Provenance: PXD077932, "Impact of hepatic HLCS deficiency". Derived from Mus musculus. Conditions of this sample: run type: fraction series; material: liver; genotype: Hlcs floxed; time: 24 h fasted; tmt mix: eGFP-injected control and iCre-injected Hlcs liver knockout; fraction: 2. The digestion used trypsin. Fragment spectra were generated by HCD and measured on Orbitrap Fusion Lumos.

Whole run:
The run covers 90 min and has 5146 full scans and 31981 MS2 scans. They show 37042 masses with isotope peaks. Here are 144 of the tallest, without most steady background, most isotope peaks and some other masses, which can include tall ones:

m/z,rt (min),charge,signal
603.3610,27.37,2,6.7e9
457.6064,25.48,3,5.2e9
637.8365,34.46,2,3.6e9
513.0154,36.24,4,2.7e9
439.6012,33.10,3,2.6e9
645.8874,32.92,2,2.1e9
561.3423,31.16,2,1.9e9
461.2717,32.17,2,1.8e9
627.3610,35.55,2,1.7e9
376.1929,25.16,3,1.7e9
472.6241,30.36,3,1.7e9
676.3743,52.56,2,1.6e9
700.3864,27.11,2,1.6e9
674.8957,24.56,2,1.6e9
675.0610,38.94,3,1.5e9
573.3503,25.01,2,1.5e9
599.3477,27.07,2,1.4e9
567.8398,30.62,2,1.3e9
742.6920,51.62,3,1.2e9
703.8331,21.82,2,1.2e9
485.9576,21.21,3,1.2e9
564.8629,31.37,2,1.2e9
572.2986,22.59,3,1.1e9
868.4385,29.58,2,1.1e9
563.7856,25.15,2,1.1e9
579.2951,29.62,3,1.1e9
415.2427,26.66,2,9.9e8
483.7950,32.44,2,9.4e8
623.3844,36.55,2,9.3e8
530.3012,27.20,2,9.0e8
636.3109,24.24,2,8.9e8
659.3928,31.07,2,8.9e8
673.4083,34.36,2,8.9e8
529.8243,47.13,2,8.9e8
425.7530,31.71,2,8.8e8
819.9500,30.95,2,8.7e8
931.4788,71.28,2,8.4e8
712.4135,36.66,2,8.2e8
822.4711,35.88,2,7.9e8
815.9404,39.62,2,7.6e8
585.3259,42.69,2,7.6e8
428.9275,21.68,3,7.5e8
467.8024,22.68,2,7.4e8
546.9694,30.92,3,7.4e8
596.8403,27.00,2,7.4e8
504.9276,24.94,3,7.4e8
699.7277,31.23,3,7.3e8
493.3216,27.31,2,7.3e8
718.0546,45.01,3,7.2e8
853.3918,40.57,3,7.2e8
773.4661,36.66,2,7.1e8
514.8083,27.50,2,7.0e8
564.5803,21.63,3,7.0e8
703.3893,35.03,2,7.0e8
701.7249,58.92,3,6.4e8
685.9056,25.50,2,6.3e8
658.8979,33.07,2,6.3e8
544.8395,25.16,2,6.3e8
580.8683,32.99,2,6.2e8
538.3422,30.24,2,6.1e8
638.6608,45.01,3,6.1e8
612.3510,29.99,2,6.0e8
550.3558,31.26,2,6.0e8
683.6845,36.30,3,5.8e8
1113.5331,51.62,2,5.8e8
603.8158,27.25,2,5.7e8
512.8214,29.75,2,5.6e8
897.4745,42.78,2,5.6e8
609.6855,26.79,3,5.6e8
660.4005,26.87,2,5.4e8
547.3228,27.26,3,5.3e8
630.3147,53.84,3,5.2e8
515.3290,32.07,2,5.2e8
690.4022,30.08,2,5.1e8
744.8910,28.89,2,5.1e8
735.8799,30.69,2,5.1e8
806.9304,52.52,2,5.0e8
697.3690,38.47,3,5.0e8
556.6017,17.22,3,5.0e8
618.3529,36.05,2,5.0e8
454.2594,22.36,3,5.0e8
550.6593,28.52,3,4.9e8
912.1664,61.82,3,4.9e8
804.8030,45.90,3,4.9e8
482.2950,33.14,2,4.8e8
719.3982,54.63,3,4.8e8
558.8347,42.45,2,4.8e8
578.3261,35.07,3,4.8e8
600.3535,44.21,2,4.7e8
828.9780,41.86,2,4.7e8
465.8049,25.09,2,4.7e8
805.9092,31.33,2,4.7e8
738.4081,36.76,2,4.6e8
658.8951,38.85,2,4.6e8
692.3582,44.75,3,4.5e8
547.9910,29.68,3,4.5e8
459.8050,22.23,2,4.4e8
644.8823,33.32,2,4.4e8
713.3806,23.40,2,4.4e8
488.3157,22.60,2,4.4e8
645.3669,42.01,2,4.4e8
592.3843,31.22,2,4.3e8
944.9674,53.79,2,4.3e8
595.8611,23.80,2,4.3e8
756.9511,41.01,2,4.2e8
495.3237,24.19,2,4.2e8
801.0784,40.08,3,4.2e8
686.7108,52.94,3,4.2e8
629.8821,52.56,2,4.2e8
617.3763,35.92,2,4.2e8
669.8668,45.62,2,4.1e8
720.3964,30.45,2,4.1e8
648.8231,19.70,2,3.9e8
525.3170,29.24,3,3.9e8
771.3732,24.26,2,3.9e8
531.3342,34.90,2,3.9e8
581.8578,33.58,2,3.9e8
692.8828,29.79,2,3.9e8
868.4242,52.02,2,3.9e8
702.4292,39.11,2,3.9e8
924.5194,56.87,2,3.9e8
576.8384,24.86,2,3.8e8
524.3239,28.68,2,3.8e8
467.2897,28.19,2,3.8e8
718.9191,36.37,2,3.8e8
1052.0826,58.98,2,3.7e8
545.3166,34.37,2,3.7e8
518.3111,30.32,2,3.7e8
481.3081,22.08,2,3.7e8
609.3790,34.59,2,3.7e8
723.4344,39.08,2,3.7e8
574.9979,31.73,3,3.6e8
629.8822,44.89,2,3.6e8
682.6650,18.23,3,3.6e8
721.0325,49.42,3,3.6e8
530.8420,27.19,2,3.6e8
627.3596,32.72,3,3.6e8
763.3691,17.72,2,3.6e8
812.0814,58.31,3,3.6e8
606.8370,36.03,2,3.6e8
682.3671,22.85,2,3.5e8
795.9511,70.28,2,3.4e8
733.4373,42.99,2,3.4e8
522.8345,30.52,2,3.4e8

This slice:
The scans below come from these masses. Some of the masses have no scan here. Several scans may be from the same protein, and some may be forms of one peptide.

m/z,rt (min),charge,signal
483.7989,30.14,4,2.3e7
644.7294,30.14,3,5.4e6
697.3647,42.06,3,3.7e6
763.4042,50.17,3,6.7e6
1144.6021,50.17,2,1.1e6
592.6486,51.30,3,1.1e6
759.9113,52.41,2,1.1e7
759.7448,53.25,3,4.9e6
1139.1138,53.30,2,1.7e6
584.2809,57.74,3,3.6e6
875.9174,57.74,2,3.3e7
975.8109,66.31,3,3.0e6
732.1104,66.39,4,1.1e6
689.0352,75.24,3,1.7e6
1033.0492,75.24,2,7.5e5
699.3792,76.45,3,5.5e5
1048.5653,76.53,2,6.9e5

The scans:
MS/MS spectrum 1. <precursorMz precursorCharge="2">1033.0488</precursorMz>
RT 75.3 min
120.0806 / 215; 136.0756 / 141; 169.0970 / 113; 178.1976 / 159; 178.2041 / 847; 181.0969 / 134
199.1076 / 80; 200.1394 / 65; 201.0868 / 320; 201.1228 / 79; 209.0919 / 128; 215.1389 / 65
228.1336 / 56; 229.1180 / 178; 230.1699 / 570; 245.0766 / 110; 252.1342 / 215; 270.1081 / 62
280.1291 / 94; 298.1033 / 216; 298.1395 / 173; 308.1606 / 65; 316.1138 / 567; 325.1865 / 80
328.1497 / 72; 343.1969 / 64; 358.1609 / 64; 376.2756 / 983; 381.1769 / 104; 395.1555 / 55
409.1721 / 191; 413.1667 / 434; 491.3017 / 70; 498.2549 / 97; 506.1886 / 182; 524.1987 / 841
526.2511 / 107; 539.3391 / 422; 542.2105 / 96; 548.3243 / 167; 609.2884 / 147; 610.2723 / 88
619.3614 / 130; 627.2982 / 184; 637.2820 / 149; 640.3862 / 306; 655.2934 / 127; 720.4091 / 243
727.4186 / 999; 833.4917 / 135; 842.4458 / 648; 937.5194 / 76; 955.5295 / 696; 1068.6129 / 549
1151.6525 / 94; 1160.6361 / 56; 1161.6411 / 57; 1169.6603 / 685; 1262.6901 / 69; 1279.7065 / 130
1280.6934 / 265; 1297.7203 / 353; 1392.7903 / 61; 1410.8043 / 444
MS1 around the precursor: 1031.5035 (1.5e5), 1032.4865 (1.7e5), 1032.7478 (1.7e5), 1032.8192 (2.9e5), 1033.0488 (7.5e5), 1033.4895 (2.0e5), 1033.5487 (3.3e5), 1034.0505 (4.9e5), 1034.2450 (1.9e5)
Best match: EPAEDILQTLLDSTYK(tmt), almost certain, 99%
Source protein: Lanosterol 14-alpha demethylase (Cyp51a1, Q8K0C4)
Ions assigned: immonium Y 136.0756 | int. PA 169.0970 | a2 199.1076 | int. AE 201.0868 | int. DI-CO 201.1228 | b2-H2O 209.0919 | int. TL 215.1389 | int. DI 229.1180 | whole tag 230.1699 | int. ED 245.0766 | b3-H2O 280.1291 | int. AED-H2O 298.1033 | b3 298.1395 | int. AED 316.1138 | int. LQT-H2O 325.1865 | int. LQT 343.1969 | int. EDI 358.1609 | y1 376.2756 | b4-H2O 409.1721 | int. PAED 413.1667 | b5-H2O 524.1987 | int. PAEDI 526.2511 | y2 539.3391 | b5 542.2105 | a6 627.2982 | b6-H2O 637.2820 | y3 640.3862 | b6 655.2934 | y4 727.4186 | y5 842.4458 | y6-H2O 937.5194 | y6 955.5295 | y7 1068.6129 | y8-H2O 1151.6525 | y8 1169.6603 | y9-H2O 1279.7065 | y9-NH3 1280.6934 | y9 1297.7203 | y10-H2O 1392.7903 | y10 1410.8043

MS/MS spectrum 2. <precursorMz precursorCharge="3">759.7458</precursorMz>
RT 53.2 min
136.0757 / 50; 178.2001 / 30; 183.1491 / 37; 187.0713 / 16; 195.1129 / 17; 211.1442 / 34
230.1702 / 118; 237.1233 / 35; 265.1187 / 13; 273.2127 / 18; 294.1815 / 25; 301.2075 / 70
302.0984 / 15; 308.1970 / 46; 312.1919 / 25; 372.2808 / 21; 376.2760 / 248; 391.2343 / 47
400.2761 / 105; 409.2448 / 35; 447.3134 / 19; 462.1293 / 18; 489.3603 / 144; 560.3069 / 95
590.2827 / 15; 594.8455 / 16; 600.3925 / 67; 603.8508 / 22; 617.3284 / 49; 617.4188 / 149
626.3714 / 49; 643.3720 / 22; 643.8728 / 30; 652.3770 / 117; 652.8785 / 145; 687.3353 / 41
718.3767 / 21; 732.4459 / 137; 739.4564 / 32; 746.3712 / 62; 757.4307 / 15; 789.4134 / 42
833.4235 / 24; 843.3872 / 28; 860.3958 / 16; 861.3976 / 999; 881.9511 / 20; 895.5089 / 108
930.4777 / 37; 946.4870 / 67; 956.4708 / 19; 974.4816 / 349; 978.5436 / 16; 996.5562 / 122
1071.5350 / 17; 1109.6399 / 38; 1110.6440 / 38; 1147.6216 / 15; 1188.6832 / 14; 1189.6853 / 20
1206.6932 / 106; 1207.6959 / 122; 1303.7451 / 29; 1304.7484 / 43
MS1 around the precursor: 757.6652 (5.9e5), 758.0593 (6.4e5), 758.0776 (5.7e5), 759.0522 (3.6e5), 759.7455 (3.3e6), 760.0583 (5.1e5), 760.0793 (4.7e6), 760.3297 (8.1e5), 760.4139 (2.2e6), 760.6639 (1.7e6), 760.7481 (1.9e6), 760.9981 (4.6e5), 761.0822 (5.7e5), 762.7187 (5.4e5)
Best match: (tmt)-AVC(cam)GEDLPPLTYDQLK(tmt), almost certain, 99%
Source protein: Lanosterol 14-alpha demethylase (Cyp51a1, Q8K0C4)
Ions assigned: immonium Y 136.0757 | int. LP-CO 183.1491 | int. GE 187.0713 | int. PP 195.1129 | int. LP 211.1442 | whole tag 230.1702 | int. TY-CO 237.1233 | int. TY 265.1187 | a1 273.2127 | int. PLT-H2O 294.1815 | b1 301.2075 | int. GED 302.0984 | int. LPP 308.1970 | int. PLT 312.1919 | a2 372.2808 | y1 376.2760 | b2 400.2761 | int. PPLT 409.2448 | int. C(cam)GED 462.1293 | y2 489.3603 | b3 560.3069 | int. PLTYD 590.2827 | y8-H2O++ 594.8455 | y3-NH3 600.3925 | y8++ 603.8508 | b4 617.3284 | y3 617.4188 | y9-H2O++ 643.3720 | y9-H2O++ 13C 643.8728 | y9++ 652.3770 | y9++ 13C 652.8785 | int. PPLTYD 687.3353 | a5 718.3767 | y4 732.4459 | b5 746.3712 | y11-H2O++ 757.4307 | b6-H2O 843.3872 | b6 861.3976 | y5 895.5089 | y14-H2O++ 930.4777 | a7 946.4870 | b7-H2O 956.4708 | b7 974.4816 | y6-H2O 978.5436 | y6 996.5562 | b8 1071.5350 | y7 1109.6399 | y7 13C 1110.6440 | y8-H2O 1188.6832 | y8-H2O 13C 1189.6853 | y8 1206.6932 | y8 13C 1207.6959 | y9 1303.7451 | y9 13C 1304.7484

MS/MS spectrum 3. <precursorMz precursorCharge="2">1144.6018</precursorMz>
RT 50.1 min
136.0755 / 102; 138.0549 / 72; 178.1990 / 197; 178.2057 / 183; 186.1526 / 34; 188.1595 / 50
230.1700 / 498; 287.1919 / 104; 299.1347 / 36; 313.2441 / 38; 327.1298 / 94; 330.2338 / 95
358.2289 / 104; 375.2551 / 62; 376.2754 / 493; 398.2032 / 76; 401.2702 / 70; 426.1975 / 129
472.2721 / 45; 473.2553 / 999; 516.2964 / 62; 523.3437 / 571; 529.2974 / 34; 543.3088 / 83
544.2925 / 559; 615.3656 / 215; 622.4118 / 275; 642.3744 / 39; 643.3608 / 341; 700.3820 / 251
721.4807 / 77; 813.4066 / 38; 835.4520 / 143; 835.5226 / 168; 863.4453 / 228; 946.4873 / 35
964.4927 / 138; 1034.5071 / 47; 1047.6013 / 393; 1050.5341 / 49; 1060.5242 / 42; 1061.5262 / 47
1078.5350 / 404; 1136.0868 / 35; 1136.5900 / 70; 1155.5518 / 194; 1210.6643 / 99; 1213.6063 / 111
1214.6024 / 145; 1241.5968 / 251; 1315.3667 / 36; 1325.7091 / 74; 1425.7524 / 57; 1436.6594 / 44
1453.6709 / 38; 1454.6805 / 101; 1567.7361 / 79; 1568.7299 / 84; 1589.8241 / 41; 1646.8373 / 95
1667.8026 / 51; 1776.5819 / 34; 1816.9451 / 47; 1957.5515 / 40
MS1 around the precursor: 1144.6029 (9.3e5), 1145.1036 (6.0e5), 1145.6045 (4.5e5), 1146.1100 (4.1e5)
Best match: (tmt)-GAN(deam)AVGYTNYPDNVVFK(tmt), almost certain, 98%
Source protein: Pyruvate carboxylase, mitochondrial (Pc, Q05920)
Ions assigned: immonium Y 136.0755 | whole tag 230.1700 | b1 287.1919 | int. PDN 327.1298 | a2 330.2338 | b2 358.2289 | y1 376.2754 | int. PDNV 426.1975 | b3 473.2553 | a4 516.2964 | y2 523.3437 | b4 544.2925 | a5 615.3656 | y3 622.4118 | b5 643.3608 | b6 700.3820 | y4 721.4807 | a7 835.4520 | y5 835.5226 | b7 863.4453 | b8-H2O 946.4873 | b8 964.4927 | y7 1047.6013 | a9 1050.5341 | b9-H2O 1060.5242 | b9-H2O 13C 1061.5262 | b9 1078.5350 | prec-NH3++ 1136.0868 | prec-NH3++ 13C 1136.5900 | y8 1210.6643 | a10 1213.6063 | a10 13C 1214.6024 | b10 1241.5968 | y10 1425.7524 | b12-NH3 1436.6594 | b12 1453.6709

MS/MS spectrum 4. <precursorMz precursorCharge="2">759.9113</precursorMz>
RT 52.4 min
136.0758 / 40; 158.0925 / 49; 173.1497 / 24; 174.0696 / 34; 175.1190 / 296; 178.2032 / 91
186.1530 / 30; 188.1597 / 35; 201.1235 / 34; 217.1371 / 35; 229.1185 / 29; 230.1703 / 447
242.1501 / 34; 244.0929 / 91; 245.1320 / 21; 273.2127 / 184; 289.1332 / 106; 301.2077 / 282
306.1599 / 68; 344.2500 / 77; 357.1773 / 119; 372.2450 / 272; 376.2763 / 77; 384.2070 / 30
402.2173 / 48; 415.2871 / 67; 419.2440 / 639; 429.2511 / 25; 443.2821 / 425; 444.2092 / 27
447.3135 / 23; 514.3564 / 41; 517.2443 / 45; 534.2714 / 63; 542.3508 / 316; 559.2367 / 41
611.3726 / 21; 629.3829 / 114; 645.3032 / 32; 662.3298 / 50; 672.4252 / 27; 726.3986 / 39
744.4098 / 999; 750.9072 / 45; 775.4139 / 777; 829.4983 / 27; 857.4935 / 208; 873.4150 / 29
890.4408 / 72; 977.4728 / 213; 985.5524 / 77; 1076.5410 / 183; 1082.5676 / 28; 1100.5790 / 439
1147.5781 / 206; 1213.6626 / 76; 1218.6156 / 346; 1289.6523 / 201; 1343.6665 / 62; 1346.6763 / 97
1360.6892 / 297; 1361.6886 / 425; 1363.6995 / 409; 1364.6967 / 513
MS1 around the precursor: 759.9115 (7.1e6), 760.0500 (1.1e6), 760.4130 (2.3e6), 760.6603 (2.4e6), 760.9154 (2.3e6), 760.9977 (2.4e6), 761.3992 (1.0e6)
Best match: (tmt)-AAAVSDIQDLMR, almost certain, 99%
Source protein: 26S proteasome non-ATPase regulatory subunit 9 (Psmd9, Q9CR00)
Ions assigned: y1-NH3 158.0925 | y1 175.1190 | int. DI-CO 201.1235 | int. LM-CO 217.1371 | int. DI 229.1185 | whole tag 230.1703 | int. IQ 242.1501 | int. QD 244.0929 | int. LM 245.1320 | a1 273.2127 | y2-NH3 289.1332 | b1 301.2077 | y2 306.1599 | a2 344.2500 | int. DIQ 357.1773 | b2 372.2450 | y3-NH3 402.2173 | a3 415.2871 | y3 419.2440 | b3 443.2821 | int. SDIQ 444.2092 | a4 514.3564 | y4-NH3 517.2443 | y4 534.2714 | b4 542.3508 | b5-H2O 611.3726 | b5 629.3829 | y5-NH3 645.3032 | y5 662.3298 | b6-H2O 726.3986 | b6 744.4098 | prec-H2O++ 750.9072 | y6 775.4139 | a7 829.4983 | b7 857.4935 | y7-NH3 873.4150 | y7 890.4408 | y8 977.4728 | b8 985.5524 | y9 1076.5410 | b9-H2O 1082.5676 | b9 1100.5790 | y10 1147.5781 | b10 1213.6626 | y11 1218.6156

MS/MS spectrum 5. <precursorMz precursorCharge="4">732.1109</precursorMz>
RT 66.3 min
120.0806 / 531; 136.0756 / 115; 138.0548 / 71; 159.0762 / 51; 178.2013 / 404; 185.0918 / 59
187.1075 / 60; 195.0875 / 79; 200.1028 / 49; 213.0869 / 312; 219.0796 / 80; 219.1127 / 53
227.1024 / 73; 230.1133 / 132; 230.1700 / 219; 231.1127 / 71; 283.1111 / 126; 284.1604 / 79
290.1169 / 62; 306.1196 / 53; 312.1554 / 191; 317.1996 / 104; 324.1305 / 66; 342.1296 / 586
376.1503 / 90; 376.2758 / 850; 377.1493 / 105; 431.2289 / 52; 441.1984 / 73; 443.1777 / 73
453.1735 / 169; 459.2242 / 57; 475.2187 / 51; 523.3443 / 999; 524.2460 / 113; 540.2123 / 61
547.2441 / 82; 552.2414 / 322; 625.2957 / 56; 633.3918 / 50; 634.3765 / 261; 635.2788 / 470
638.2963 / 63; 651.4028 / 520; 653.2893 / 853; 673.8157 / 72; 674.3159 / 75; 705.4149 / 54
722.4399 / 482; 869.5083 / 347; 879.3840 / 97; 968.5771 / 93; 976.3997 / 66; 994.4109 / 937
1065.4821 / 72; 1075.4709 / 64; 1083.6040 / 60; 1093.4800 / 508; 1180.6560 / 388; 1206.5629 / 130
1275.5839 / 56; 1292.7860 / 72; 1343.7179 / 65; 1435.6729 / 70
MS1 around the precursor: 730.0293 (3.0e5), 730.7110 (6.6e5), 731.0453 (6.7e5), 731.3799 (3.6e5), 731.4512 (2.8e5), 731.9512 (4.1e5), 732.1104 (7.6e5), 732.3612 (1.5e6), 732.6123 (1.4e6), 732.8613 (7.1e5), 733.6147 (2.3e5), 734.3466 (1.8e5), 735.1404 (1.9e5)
Best match: HGEEVTPEDVLSAAM(ox)YPDVFAQFK(tmt), almost certain, 99%
Source protein: Pyruvate carboxylase, mitochondrial (Pc, Q05920)
Ions assigned: immonium F 120.0806 | immonium Y 136.0756 | int. SA 159.0762 | int. PD-CO 185.0918 | b2 195.0875 | int. AQ 200.1028 | int. PD 213.0869 | int. AM(ox) 219.0796 | int. FA 219.1127 | int. PE 227.1024 | int. SAA 230.1133 | whole tag 230.1700 | int. AAM(ox) 290.1169 | b3-H2O 306.1196 | int. PDV 312.1554 | b3 324.1305 | int. PED 342.1296 | int. YPD 376.1503 | y1 376.2758 | int. SAAM(ox) 377.1493 | int. PEDV 441.1984 | int. TPED 443.1777 | b4 453.1735 | int. PDVF 459.2242 | int. YPDV 475.2187 | y2 523.3443 | a5 524.2460 | b10++ 547.2441 | b5 552.2414 | a6 625.2957 | y3-H2O 633.3918 | y3-NH3 634.3765 | b6-H2O 635.2788 | b12-H2O++ 638.2963 | y3 651.4028 | b6 653.2893 | b13-H2O++ 673.8157 | b13-H2O++ 13C 674.3159 | y4-NH3 705.4149 | y4 722.4399 | y5 869.5083 | b8 879.3840 | y6 968.5771 | b9-H2O 976.3997 | b9 994.4109 | a10 1065.4821 | b10-H2O 1075.4709 | y7 1083.6040 | b10 1093.4800 | y8 1180.6560 | b11 1206.5629 | b23++ 1275.5839 | y9 1343.7179 | b14 1435.6729

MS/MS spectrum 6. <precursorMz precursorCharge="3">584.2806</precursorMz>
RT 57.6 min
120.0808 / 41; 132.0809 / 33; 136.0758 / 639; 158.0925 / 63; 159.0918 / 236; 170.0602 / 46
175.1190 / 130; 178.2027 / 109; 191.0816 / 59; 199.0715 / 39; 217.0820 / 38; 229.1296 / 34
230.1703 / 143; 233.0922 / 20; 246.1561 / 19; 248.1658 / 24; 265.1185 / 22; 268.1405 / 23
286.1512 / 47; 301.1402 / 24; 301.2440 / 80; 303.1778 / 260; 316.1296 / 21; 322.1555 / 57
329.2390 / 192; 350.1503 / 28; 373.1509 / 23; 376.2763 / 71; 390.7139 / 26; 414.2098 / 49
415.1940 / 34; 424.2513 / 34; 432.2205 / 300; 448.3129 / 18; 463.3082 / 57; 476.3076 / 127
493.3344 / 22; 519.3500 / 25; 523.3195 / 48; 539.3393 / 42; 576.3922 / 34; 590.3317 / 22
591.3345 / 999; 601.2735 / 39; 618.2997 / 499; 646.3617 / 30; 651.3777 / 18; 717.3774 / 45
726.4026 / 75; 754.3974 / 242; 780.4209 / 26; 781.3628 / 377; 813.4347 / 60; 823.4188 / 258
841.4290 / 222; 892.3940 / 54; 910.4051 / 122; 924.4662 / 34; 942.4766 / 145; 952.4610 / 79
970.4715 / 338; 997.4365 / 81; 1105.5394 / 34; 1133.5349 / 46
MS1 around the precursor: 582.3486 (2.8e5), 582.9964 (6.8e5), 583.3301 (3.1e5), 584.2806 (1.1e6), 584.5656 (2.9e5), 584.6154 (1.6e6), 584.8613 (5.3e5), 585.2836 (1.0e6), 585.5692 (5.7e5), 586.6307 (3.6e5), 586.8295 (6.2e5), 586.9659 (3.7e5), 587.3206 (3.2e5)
Best match: (tmt)-VFDYSEYWEGAR, almost certain, 99%
Source protein: Pyruvate carboxylase, mitochondrial (Pc, Q05920)
Ions assigned: immonium F 120.0808 | immonium Y 136.0758 | y1-NH3 158.0925 | immonium W 159.0918 | y1 175.1190 | int. SE-H2O 199.0715 | int. SE 217.0820 | y2-NH3 229.1296 | whole tag 230.1703 | y2 246.1561 | y3-NH3 286.1512 | y5-NH3++ 301.1402 | a1 301.2440 | y3 303.1778 | int. WE 316.1296 | int. YW-CO 322.1555 | b1 329.2390 | int. YW 350.1503 | int. WEG 373.1509 | y4-H2O 414.2098 | y4-NH3 415.1940 | y4 432.2205 | a2 448.3129 | b2 476.3076 | b3 591.3345 | y5-NH3 601.2735 | y5 618.2997 | a4 726.4026 | b4 754.3974 | y6 781.3628 | a5 813.4347 | b5-H2O 823.4188 | b5 841.4290 | y7-H2O 892.3940 | y7 910.4051 | a6 942.4766 | b6-H2O 952.4610 | b6 970.4715 | y8 997.4365 | a7 1105.5394 | b7 1133.5349

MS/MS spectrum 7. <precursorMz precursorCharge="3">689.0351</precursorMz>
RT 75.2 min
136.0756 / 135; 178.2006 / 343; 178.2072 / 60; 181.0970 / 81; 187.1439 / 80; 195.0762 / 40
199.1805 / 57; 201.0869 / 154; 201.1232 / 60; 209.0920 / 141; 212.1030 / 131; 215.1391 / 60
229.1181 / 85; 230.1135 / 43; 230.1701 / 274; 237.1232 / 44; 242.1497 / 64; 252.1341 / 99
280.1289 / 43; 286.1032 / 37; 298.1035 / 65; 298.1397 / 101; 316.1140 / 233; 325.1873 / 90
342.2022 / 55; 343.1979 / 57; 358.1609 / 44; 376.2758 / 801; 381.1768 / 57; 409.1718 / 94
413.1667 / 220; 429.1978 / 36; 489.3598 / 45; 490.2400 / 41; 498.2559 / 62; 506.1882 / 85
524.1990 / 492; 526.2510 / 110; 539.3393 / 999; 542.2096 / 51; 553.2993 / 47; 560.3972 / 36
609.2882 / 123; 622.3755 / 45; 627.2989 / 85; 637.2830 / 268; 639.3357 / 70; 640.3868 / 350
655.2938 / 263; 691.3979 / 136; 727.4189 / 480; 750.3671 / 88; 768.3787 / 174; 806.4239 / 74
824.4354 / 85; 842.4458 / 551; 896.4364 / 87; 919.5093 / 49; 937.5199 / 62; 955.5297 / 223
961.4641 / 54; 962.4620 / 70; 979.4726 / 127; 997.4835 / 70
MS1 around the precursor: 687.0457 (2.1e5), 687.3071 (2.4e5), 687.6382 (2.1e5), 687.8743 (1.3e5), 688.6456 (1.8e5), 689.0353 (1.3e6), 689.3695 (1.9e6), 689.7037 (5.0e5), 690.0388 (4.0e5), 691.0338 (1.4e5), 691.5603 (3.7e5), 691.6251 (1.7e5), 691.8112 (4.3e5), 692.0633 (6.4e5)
Same neutral mass as scan 1, in a different charge state and at about the same time. The peaks in common include that scan's b5, b6, y1, y2, y3, y4, y5 and y6.
Best match: EPAEDILQTLLDSTYK(tmt), almost certain, 99%
Source protein: Lanosterol 14-alpha demethylase (Cyp51a1, Q8K0C4)
Ions assigned: immonium Y 136.0756 | int. TL-CO 187.1439 | int. AE 201.0869 | int. DI-CO 201.1232 | b2-H2O 209.0920 | int. QT-H2O 212.1030 | int. TL 215.1391 | int. DI 229.1181 | int. QT 230.1135 | whole tag 230.1701 | int. LQ 242.1497 | b3-H2O 280.1289 | int. AED-H2O 298.1035 | b3 298.1397 | int. AED 316.1140 | int. LQT-H2O 325.1873 | int. DIL 342.2022 | int. LQT 343.1979 | int. EDI 358.1609 | y1 376.2758 | b4-H2O 409.1718 | int. PAED 413.1667 | int. AEDI 429.1978 | b5-H2O 524.1990 | int. PAEDI 526.2510 | y2 539.3393 | b5 542.2096 | y3-H2O 622.3755 | a6 627.2989 | b6-H2O 637.2830 | int. PAEDIL 639.3357 | y3 640.3868 | b6 655.2938 | y4 727.4189 | b7-H2O 750.3671 | b7 768.3787 | y5-H2O 824.4354 | y5 842.4458 | b8 896.4364 | y6-H2O 937.5199 | y6 955.5297 | b9-H2O 979.4726 | b9 997.4835

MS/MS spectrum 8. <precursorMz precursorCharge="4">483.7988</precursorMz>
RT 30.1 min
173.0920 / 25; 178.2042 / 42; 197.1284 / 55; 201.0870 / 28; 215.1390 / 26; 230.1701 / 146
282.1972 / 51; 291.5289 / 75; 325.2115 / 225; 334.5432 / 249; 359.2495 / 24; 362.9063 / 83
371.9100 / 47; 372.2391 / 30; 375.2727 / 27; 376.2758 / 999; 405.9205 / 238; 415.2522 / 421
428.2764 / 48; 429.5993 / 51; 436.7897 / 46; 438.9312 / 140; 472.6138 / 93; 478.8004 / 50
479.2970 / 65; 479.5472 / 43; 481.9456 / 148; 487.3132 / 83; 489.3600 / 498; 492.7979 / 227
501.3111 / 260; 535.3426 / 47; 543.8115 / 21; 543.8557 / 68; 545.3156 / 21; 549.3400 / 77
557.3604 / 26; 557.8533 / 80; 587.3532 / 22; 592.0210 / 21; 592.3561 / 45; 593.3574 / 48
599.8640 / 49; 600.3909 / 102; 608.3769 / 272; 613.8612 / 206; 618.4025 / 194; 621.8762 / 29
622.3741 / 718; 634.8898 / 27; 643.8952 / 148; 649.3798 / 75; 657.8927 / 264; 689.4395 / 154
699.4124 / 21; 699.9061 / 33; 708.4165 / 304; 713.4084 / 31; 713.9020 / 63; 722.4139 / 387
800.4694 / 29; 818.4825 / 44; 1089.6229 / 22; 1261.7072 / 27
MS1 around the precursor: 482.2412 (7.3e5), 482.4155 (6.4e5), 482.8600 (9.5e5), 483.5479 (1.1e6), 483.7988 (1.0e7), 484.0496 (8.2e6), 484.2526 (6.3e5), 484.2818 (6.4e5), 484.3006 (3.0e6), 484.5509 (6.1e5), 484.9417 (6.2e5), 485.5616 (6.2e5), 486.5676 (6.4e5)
Best match: (tmt)-RK(tmt)EEIEAEIK(tmt), almost certain, 99%
Source protein: 26S proteasome non-ATPase regulatory subunit 9 (Psmd9, Q9CR00)
Ions assigned: int. EA-CO 173.0920 | int. EA 201.0870 | whole tag 230.1701 | b3+++ 291.5289 | b4+++ 334.5432 | y1-NH3 359.2495 | b5+++ 372.2391 | y1 376.2758 | b6+++ 415.2522 | b3-NH3++ 428.2764 | b3++ 436.7897 | b7+++ 438.9312 | prec-H2O++++ 479.2970 | prec-NH3++++ 479.5472 | b8+++ 481.9456 | y2 489.3600 | b4-NH3++ 492.7979 | b4++ 501.3111 | b5-NH3++ 549.3400 | b5++ 557.8533 | y3-H2O 600.3909 | b6-NH3++ 613.8612 | y3 618.4025 | b6++ 622.3741 | b7-NH3++ 649.3798 | b7++ 657.8927 | y4 689.4395 | b8-H2O++ 713.4084 | b8-NH3++ 713.9020 | b8++ 722.4139 | y5-H2O 800.4694 | y5 818.4825

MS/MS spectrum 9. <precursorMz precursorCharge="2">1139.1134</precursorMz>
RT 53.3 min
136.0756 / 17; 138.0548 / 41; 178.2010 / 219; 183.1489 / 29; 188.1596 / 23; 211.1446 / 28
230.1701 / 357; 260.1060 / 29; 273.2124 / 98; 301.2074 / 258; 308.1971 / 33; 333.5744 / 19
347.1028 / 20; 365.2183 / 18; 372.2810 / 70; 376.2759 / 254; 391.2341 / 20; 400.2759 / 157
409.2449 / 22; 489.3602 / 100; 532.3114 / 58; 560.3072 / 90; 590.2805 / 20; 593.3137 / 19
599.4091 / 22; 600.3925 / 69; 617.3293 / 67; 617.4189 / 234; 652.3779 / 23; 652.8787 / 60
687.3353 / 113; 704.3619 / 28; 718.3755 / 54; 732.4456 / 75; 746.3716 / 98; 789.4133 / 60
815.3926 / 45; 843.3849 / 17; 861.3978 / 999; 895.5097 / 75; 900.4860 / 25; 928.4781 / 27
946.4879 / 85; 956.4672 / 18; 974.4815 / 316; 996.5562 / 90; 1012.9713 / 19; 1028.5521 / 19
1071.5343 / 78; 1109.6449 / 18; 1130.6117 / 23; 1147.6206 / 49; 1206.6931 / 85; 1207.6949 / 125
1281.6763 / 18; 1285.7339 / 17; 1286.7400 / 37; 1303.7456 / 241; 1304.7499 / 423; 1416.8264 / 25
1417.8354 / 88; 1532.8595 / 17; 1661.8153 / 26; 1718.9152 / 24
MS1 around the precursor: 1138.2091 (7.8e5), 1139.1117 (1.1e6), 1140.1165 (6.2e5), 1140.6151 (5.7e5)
Same neutral mass as scan 2, in a different charge state and at about the same time. The peaks in common include that scan's y3, y4, y5, y6, y7, y8, y9 and y9++.
Best match: (tmt)-AVC(cam)GEDLPPLTYDQLK(tmt), almost certain, 99%
Source protein: Lanosterol 14-alpha demethylase (Cyp51a1, Q8K0C4)
Ions assigned: immonium Y 136.0756 | int. LP-CO 183.1489 | int. LP 211.1446 | whole tag 230.1701 | int. VC(cam) 260.1060 | a1 273.2124 | b1 301.2074 | int. LPP 308.1971 | int. C(cam)GE 347.1028 | a2 372.2810 | y1 376.2759 | b2 400.2759 | int. PPLT 409.2449 | y2 489.3602 | a3 532.3114 | b3 560.3072 | int. PLTYD 590.2805 | y3-H2O 599.4091 | y3-NH3 600.3925 | b4 617.3293 | y3 617.4189 | y9++ 652.3779 | int. PPLTYD 687.3353 | a5 718.3755 | y4 732.4456 | b5 746.3716 | b6-H2O 843.3849 | b6 861.3978 | y5 895.5097 | a7 946.4879 | b7-H2O 956.4672 | b7 974.4815 | y6 996.5562 | b8 1071.5343 | y7 1109.6449 | y8 1206.6931 | y8 13C 1207.6949 | b10 1281.6763 | y9-H2O 1285.7339 | y9 1303.7456 | y10 1416.8264

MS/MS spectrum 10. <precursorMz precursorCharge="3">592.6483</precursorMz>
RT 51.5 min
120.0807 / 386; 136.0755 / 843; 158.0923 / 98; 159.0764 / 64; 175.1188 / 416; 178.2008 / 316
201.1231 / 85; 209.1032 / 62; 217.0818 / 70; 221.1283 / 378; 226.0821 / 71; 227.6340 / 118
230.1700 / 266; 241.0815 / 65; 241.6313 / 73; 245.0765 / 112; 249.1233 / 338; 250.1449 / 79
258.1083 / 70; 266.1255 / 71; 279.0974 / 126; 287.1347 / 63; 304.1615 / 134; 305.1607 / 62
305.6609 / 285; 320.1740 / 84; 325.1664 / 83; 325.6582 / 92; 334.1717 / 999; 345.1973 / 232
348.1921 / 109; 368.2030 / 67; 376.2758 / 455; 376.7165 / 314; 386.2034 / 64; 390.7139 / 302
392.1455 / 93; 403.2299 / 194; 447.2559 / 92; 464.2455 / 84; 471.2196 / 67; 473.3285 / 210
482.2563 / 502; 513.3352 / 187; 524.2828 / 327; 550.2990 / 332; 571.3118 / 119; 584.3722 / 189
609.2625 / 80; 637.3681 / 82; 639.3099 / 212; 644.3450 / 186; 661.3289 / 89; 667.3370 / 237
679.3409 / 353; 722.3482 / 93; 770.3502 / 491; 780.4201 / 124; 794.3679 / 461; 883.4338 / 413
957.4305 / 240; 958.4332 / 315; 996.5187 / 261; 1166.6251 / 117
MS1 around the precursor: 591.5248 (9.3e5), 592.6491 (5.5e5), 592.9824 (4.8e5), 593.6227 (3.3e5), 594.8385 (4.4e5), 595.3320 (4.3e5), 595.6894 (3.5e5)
Best match: (tmt)-N(deam)HQGLLLMDTTFR, almost certain, 99%
Source protein: Pyruvate carboxylase, mitochondrial (Pc, Q05920)
Ions assigned: immonium F 120.0807 | y1-NH3 158.0923 | y1 175.1188 | int. DT 217.0818 | int. TF-CO 221.1283 | whole tag 230.1700 | b2++ 241.6313 | int. TF 249.1233 | int. HQ 266.1255 | y2-NH3 305.1607 | b3++ 305.6609 | b4-H2O++ 325.1664 | b4-NH3++ 325.6582 | b4++ 334.1717 | b1 345.1973 | b5++ 390.7139 | b6++ 447.2559 | b2-H2O 464.2455 | b2 482.2563 | y4 524.2828 | y5 639.3099 | b4 667.3370 | y6 770.3502 | b5 780.4201 | y7 883.4338 | y8 996.5187 | y10 1166.6251

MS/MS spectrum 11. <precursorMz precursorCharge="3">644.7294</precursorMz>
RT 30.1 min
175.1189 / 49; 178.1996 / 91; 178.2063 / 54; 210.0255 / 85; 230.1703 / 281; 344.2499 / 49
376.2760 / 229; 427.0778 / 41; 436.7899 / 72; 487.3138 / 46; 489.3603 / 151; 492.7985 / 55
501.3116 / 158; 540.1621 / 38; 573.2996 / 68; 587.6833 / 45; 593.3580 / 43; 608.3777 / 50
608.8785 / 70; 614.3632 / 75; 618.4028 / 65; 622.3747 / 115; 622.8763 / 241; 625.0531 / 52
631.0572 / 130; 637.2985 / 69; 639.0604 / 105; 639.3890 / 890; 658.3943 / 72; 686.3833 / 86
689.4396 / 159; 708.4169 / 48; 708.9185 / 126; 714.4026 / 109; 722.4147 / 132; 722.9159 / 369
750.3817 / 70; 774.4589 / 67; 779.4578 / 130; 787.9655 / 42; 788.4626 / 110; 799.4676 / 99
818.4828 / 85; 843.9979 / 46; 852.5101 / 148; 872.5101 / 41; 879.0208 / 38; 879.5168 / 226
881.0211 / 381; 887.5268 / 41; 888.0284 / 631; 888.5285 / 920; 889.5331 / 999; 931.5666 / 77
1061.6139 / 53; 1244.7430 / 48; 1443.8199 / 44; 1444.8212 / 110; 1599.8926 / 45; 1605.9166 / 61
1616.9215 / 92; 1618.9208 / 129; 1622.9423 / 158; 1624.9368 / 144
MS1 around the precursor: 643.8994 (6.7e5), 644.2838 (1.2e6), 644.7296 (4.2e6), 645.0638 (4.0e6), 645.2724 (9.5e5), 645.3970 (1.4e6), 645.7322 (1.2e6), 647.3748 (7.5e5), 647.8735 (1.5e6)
Same neutral mass as scan 8, at another charge and at about the same time. The peaks in common include scan 8's b4++, b6++, b8++, y1, y2, y3, y4 and y5.
Best match: (tmt)-RK(tmt)EEIEAEIK(tmt), almost certain, 99%
Source protein: 26S proteasome non-ATPase regulatory subunit 9 (Psmd9, Q9CR00)
Ions assigned: whole tag 230.1703 | y1 376.2760 | b3++ 436.7899 | y2 489.3603 | b4-NH3++ 492.7985 | b4++ 501.3116 | y3 618.4028 | b6++ 622.3747 | prec-NH3+++ 639.0604 | y4 689.4396 | b8++ 722.4147 | y5 818.4828 | y6 931.5666 | b8 1443.8199

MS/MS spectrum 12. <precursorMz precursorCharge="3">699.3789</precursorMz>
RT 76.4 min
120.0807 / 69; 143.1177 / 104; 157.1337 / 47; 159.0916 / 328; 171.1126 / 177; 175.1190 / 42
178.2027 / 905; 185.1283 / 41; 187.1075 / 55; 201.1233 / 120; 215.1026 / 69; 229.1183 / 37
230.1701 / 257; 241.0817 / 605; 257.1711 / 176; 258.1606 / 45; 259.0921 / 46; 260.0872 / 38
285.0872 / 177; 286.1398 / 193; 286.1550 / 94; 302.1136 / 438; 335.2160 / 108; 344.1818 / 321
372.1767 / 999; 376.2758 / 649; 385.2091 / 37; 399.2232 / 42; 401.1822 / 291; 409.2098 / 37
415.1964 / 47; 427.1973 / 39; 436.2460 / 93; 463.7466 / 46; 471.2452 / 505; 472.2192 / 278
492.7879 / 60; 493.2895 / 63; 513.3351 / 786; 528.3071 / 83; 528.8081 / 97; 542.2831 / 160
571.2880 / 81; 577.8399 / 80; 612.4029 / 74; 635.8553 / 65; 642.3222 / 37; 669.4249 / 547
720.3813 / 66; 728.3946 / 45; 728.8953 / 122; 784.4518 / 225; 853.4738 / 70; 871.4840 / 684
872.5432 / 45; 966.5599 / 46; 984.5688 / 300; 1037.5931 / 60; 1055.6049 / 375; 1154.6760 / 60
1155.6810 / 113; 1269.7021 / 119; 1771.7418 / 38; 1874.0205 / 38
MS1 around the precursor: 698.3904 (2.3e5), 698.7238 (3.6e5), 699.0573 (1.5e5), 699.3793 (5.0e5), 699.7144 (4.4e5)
Best match: (ac)-TDLVAVWDVALSDGVHK(tmt), almost certain, 99%
Source protein: Fas apoptotic inhibitory molecule 1 (Faim, Q9WUD8)
Ions assigned: int. VA-CO 143.1177 | int. AL-CO 157.1337 | immonium W 159.0916 | int. VA 171.1126 | int. AL 185.1283 | int. DV-CO 187.1075 | int. LS 201.1233 | int. DV 215.1026 | int. DL 229.1183 | whole tag 230.1701 | b2-H2O 241.0817 | y2++ 257.1711 | int. VW-CO 258.1606 | b2 259.0921 | int. SDG 260.0872 | int. DVA 286.1398 | int. VW 286.1550 | int. WD 302.1136 | y4++ 335.2160 | a3 344.1818 | b3 372.1767 | y1 376.2758 | int. DLVA 399.2232 | int. VWD 401.1822 | y6++ 436.2460 | b4 471.2452 | int. AVWD 472.2192 | y7++ 492.7879 | y7++ 13C 493.2895 | y2 513.3351 | y8++ 528.3071 | y8++ 13C 528.8081 | b5 542.2831 | y9++ 577.8399 | y3 612.4029 | y4 669.4249 | y11++ 728.3946 | y5 784.4518 | y6-H2O 853.4738 | y6 871.4840 | y7-H2O 966.5599 | y7 984.5688 | y8-H2O 1037.5931 | y8 1055.6049 | y9 1154.6760 | y10 1269.7021

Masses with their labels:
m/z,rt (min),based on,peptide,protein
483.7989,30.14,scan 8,(tmt)-RK(tmt)EEIEAEIK(tmt),Psmd9
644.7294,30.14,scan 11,(tmt)-RK(tmt)EEIEAEIK(tmt),Psmd9
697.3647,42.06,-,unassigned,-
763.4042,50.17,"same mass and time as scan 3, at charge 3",(tmt)-GAN(deam)AVGYTNYPDNVVFK(tmt),Pc
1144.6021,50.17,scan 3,(tmt)-GAN(deam)AVGYTNYPDNVVFK(tmt),Pc
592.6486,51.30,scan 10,(tmt)-N(deam)HQGLLLMDTTFR,Pc
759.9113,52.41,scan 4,(tmt)-AAAVSDIQDLMR,Psmd9
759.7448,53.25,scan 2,(tmt)-AVC(cam)GEDLPPLTYDQLK(tmt),Cyp51a1
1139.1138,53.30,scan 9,(tmt)-AVC(cam)GEDLPPLTYDQLK(tmt),Cyp51a1
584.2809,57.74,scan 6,(tmt)-VFDYSEYWEGAR,Pc
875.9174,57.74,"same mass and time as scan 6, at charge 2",(tmt)-VFDYSEYWEGAR,Pc
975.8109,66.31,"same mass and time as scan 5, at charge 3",HGEEVTPEDVLSAAM(ox)YPDVFAQFK(tmt),Pc
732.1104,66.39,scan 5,HGEEVTPEDVLSAAM(ox)YPDVFAQFK(tmt),Pc
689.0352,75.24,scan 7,EPAEDILQTLLDSTYK(tmt),Cyp51a1
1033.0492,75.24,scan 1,EPAEDILQTLLDSTYK(tmt),Cyp51a1
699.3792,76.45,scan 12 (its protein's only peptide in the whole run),(ac)-TDLVAVWDVALSDGVHK(tmt),Faim (rests on one peptide)
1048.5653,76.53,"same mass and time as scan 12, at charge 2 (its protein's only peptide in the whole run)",(ac)-TDLVAVWDVALSDGVHK(tmt),Faim (rests on one peptide)

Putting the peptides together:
- Scans 1, 2, 7 and 9: 2 peptides of Lanosterol 14-alpha demethylase (Cyp51a1, Q8K0C4). These scans cover residues 276-291 and 343-358 of its 503 residues.
- Scans 3, 5, 6 and 10: 4 peptides of Pyruvate carboxylase, mitochondrial (Pc, Q05920). These scans cover residues 559-571, 645-661, 831-842 and 998-1021 of its 1178 residues.
- Scans 4, 8 and 11: 2 peptides of 26S proteasome non-ATPase regulatory subunit 9 (Psmd9, Q9CR00). These scans cover residues 17-38 of its 222 residues.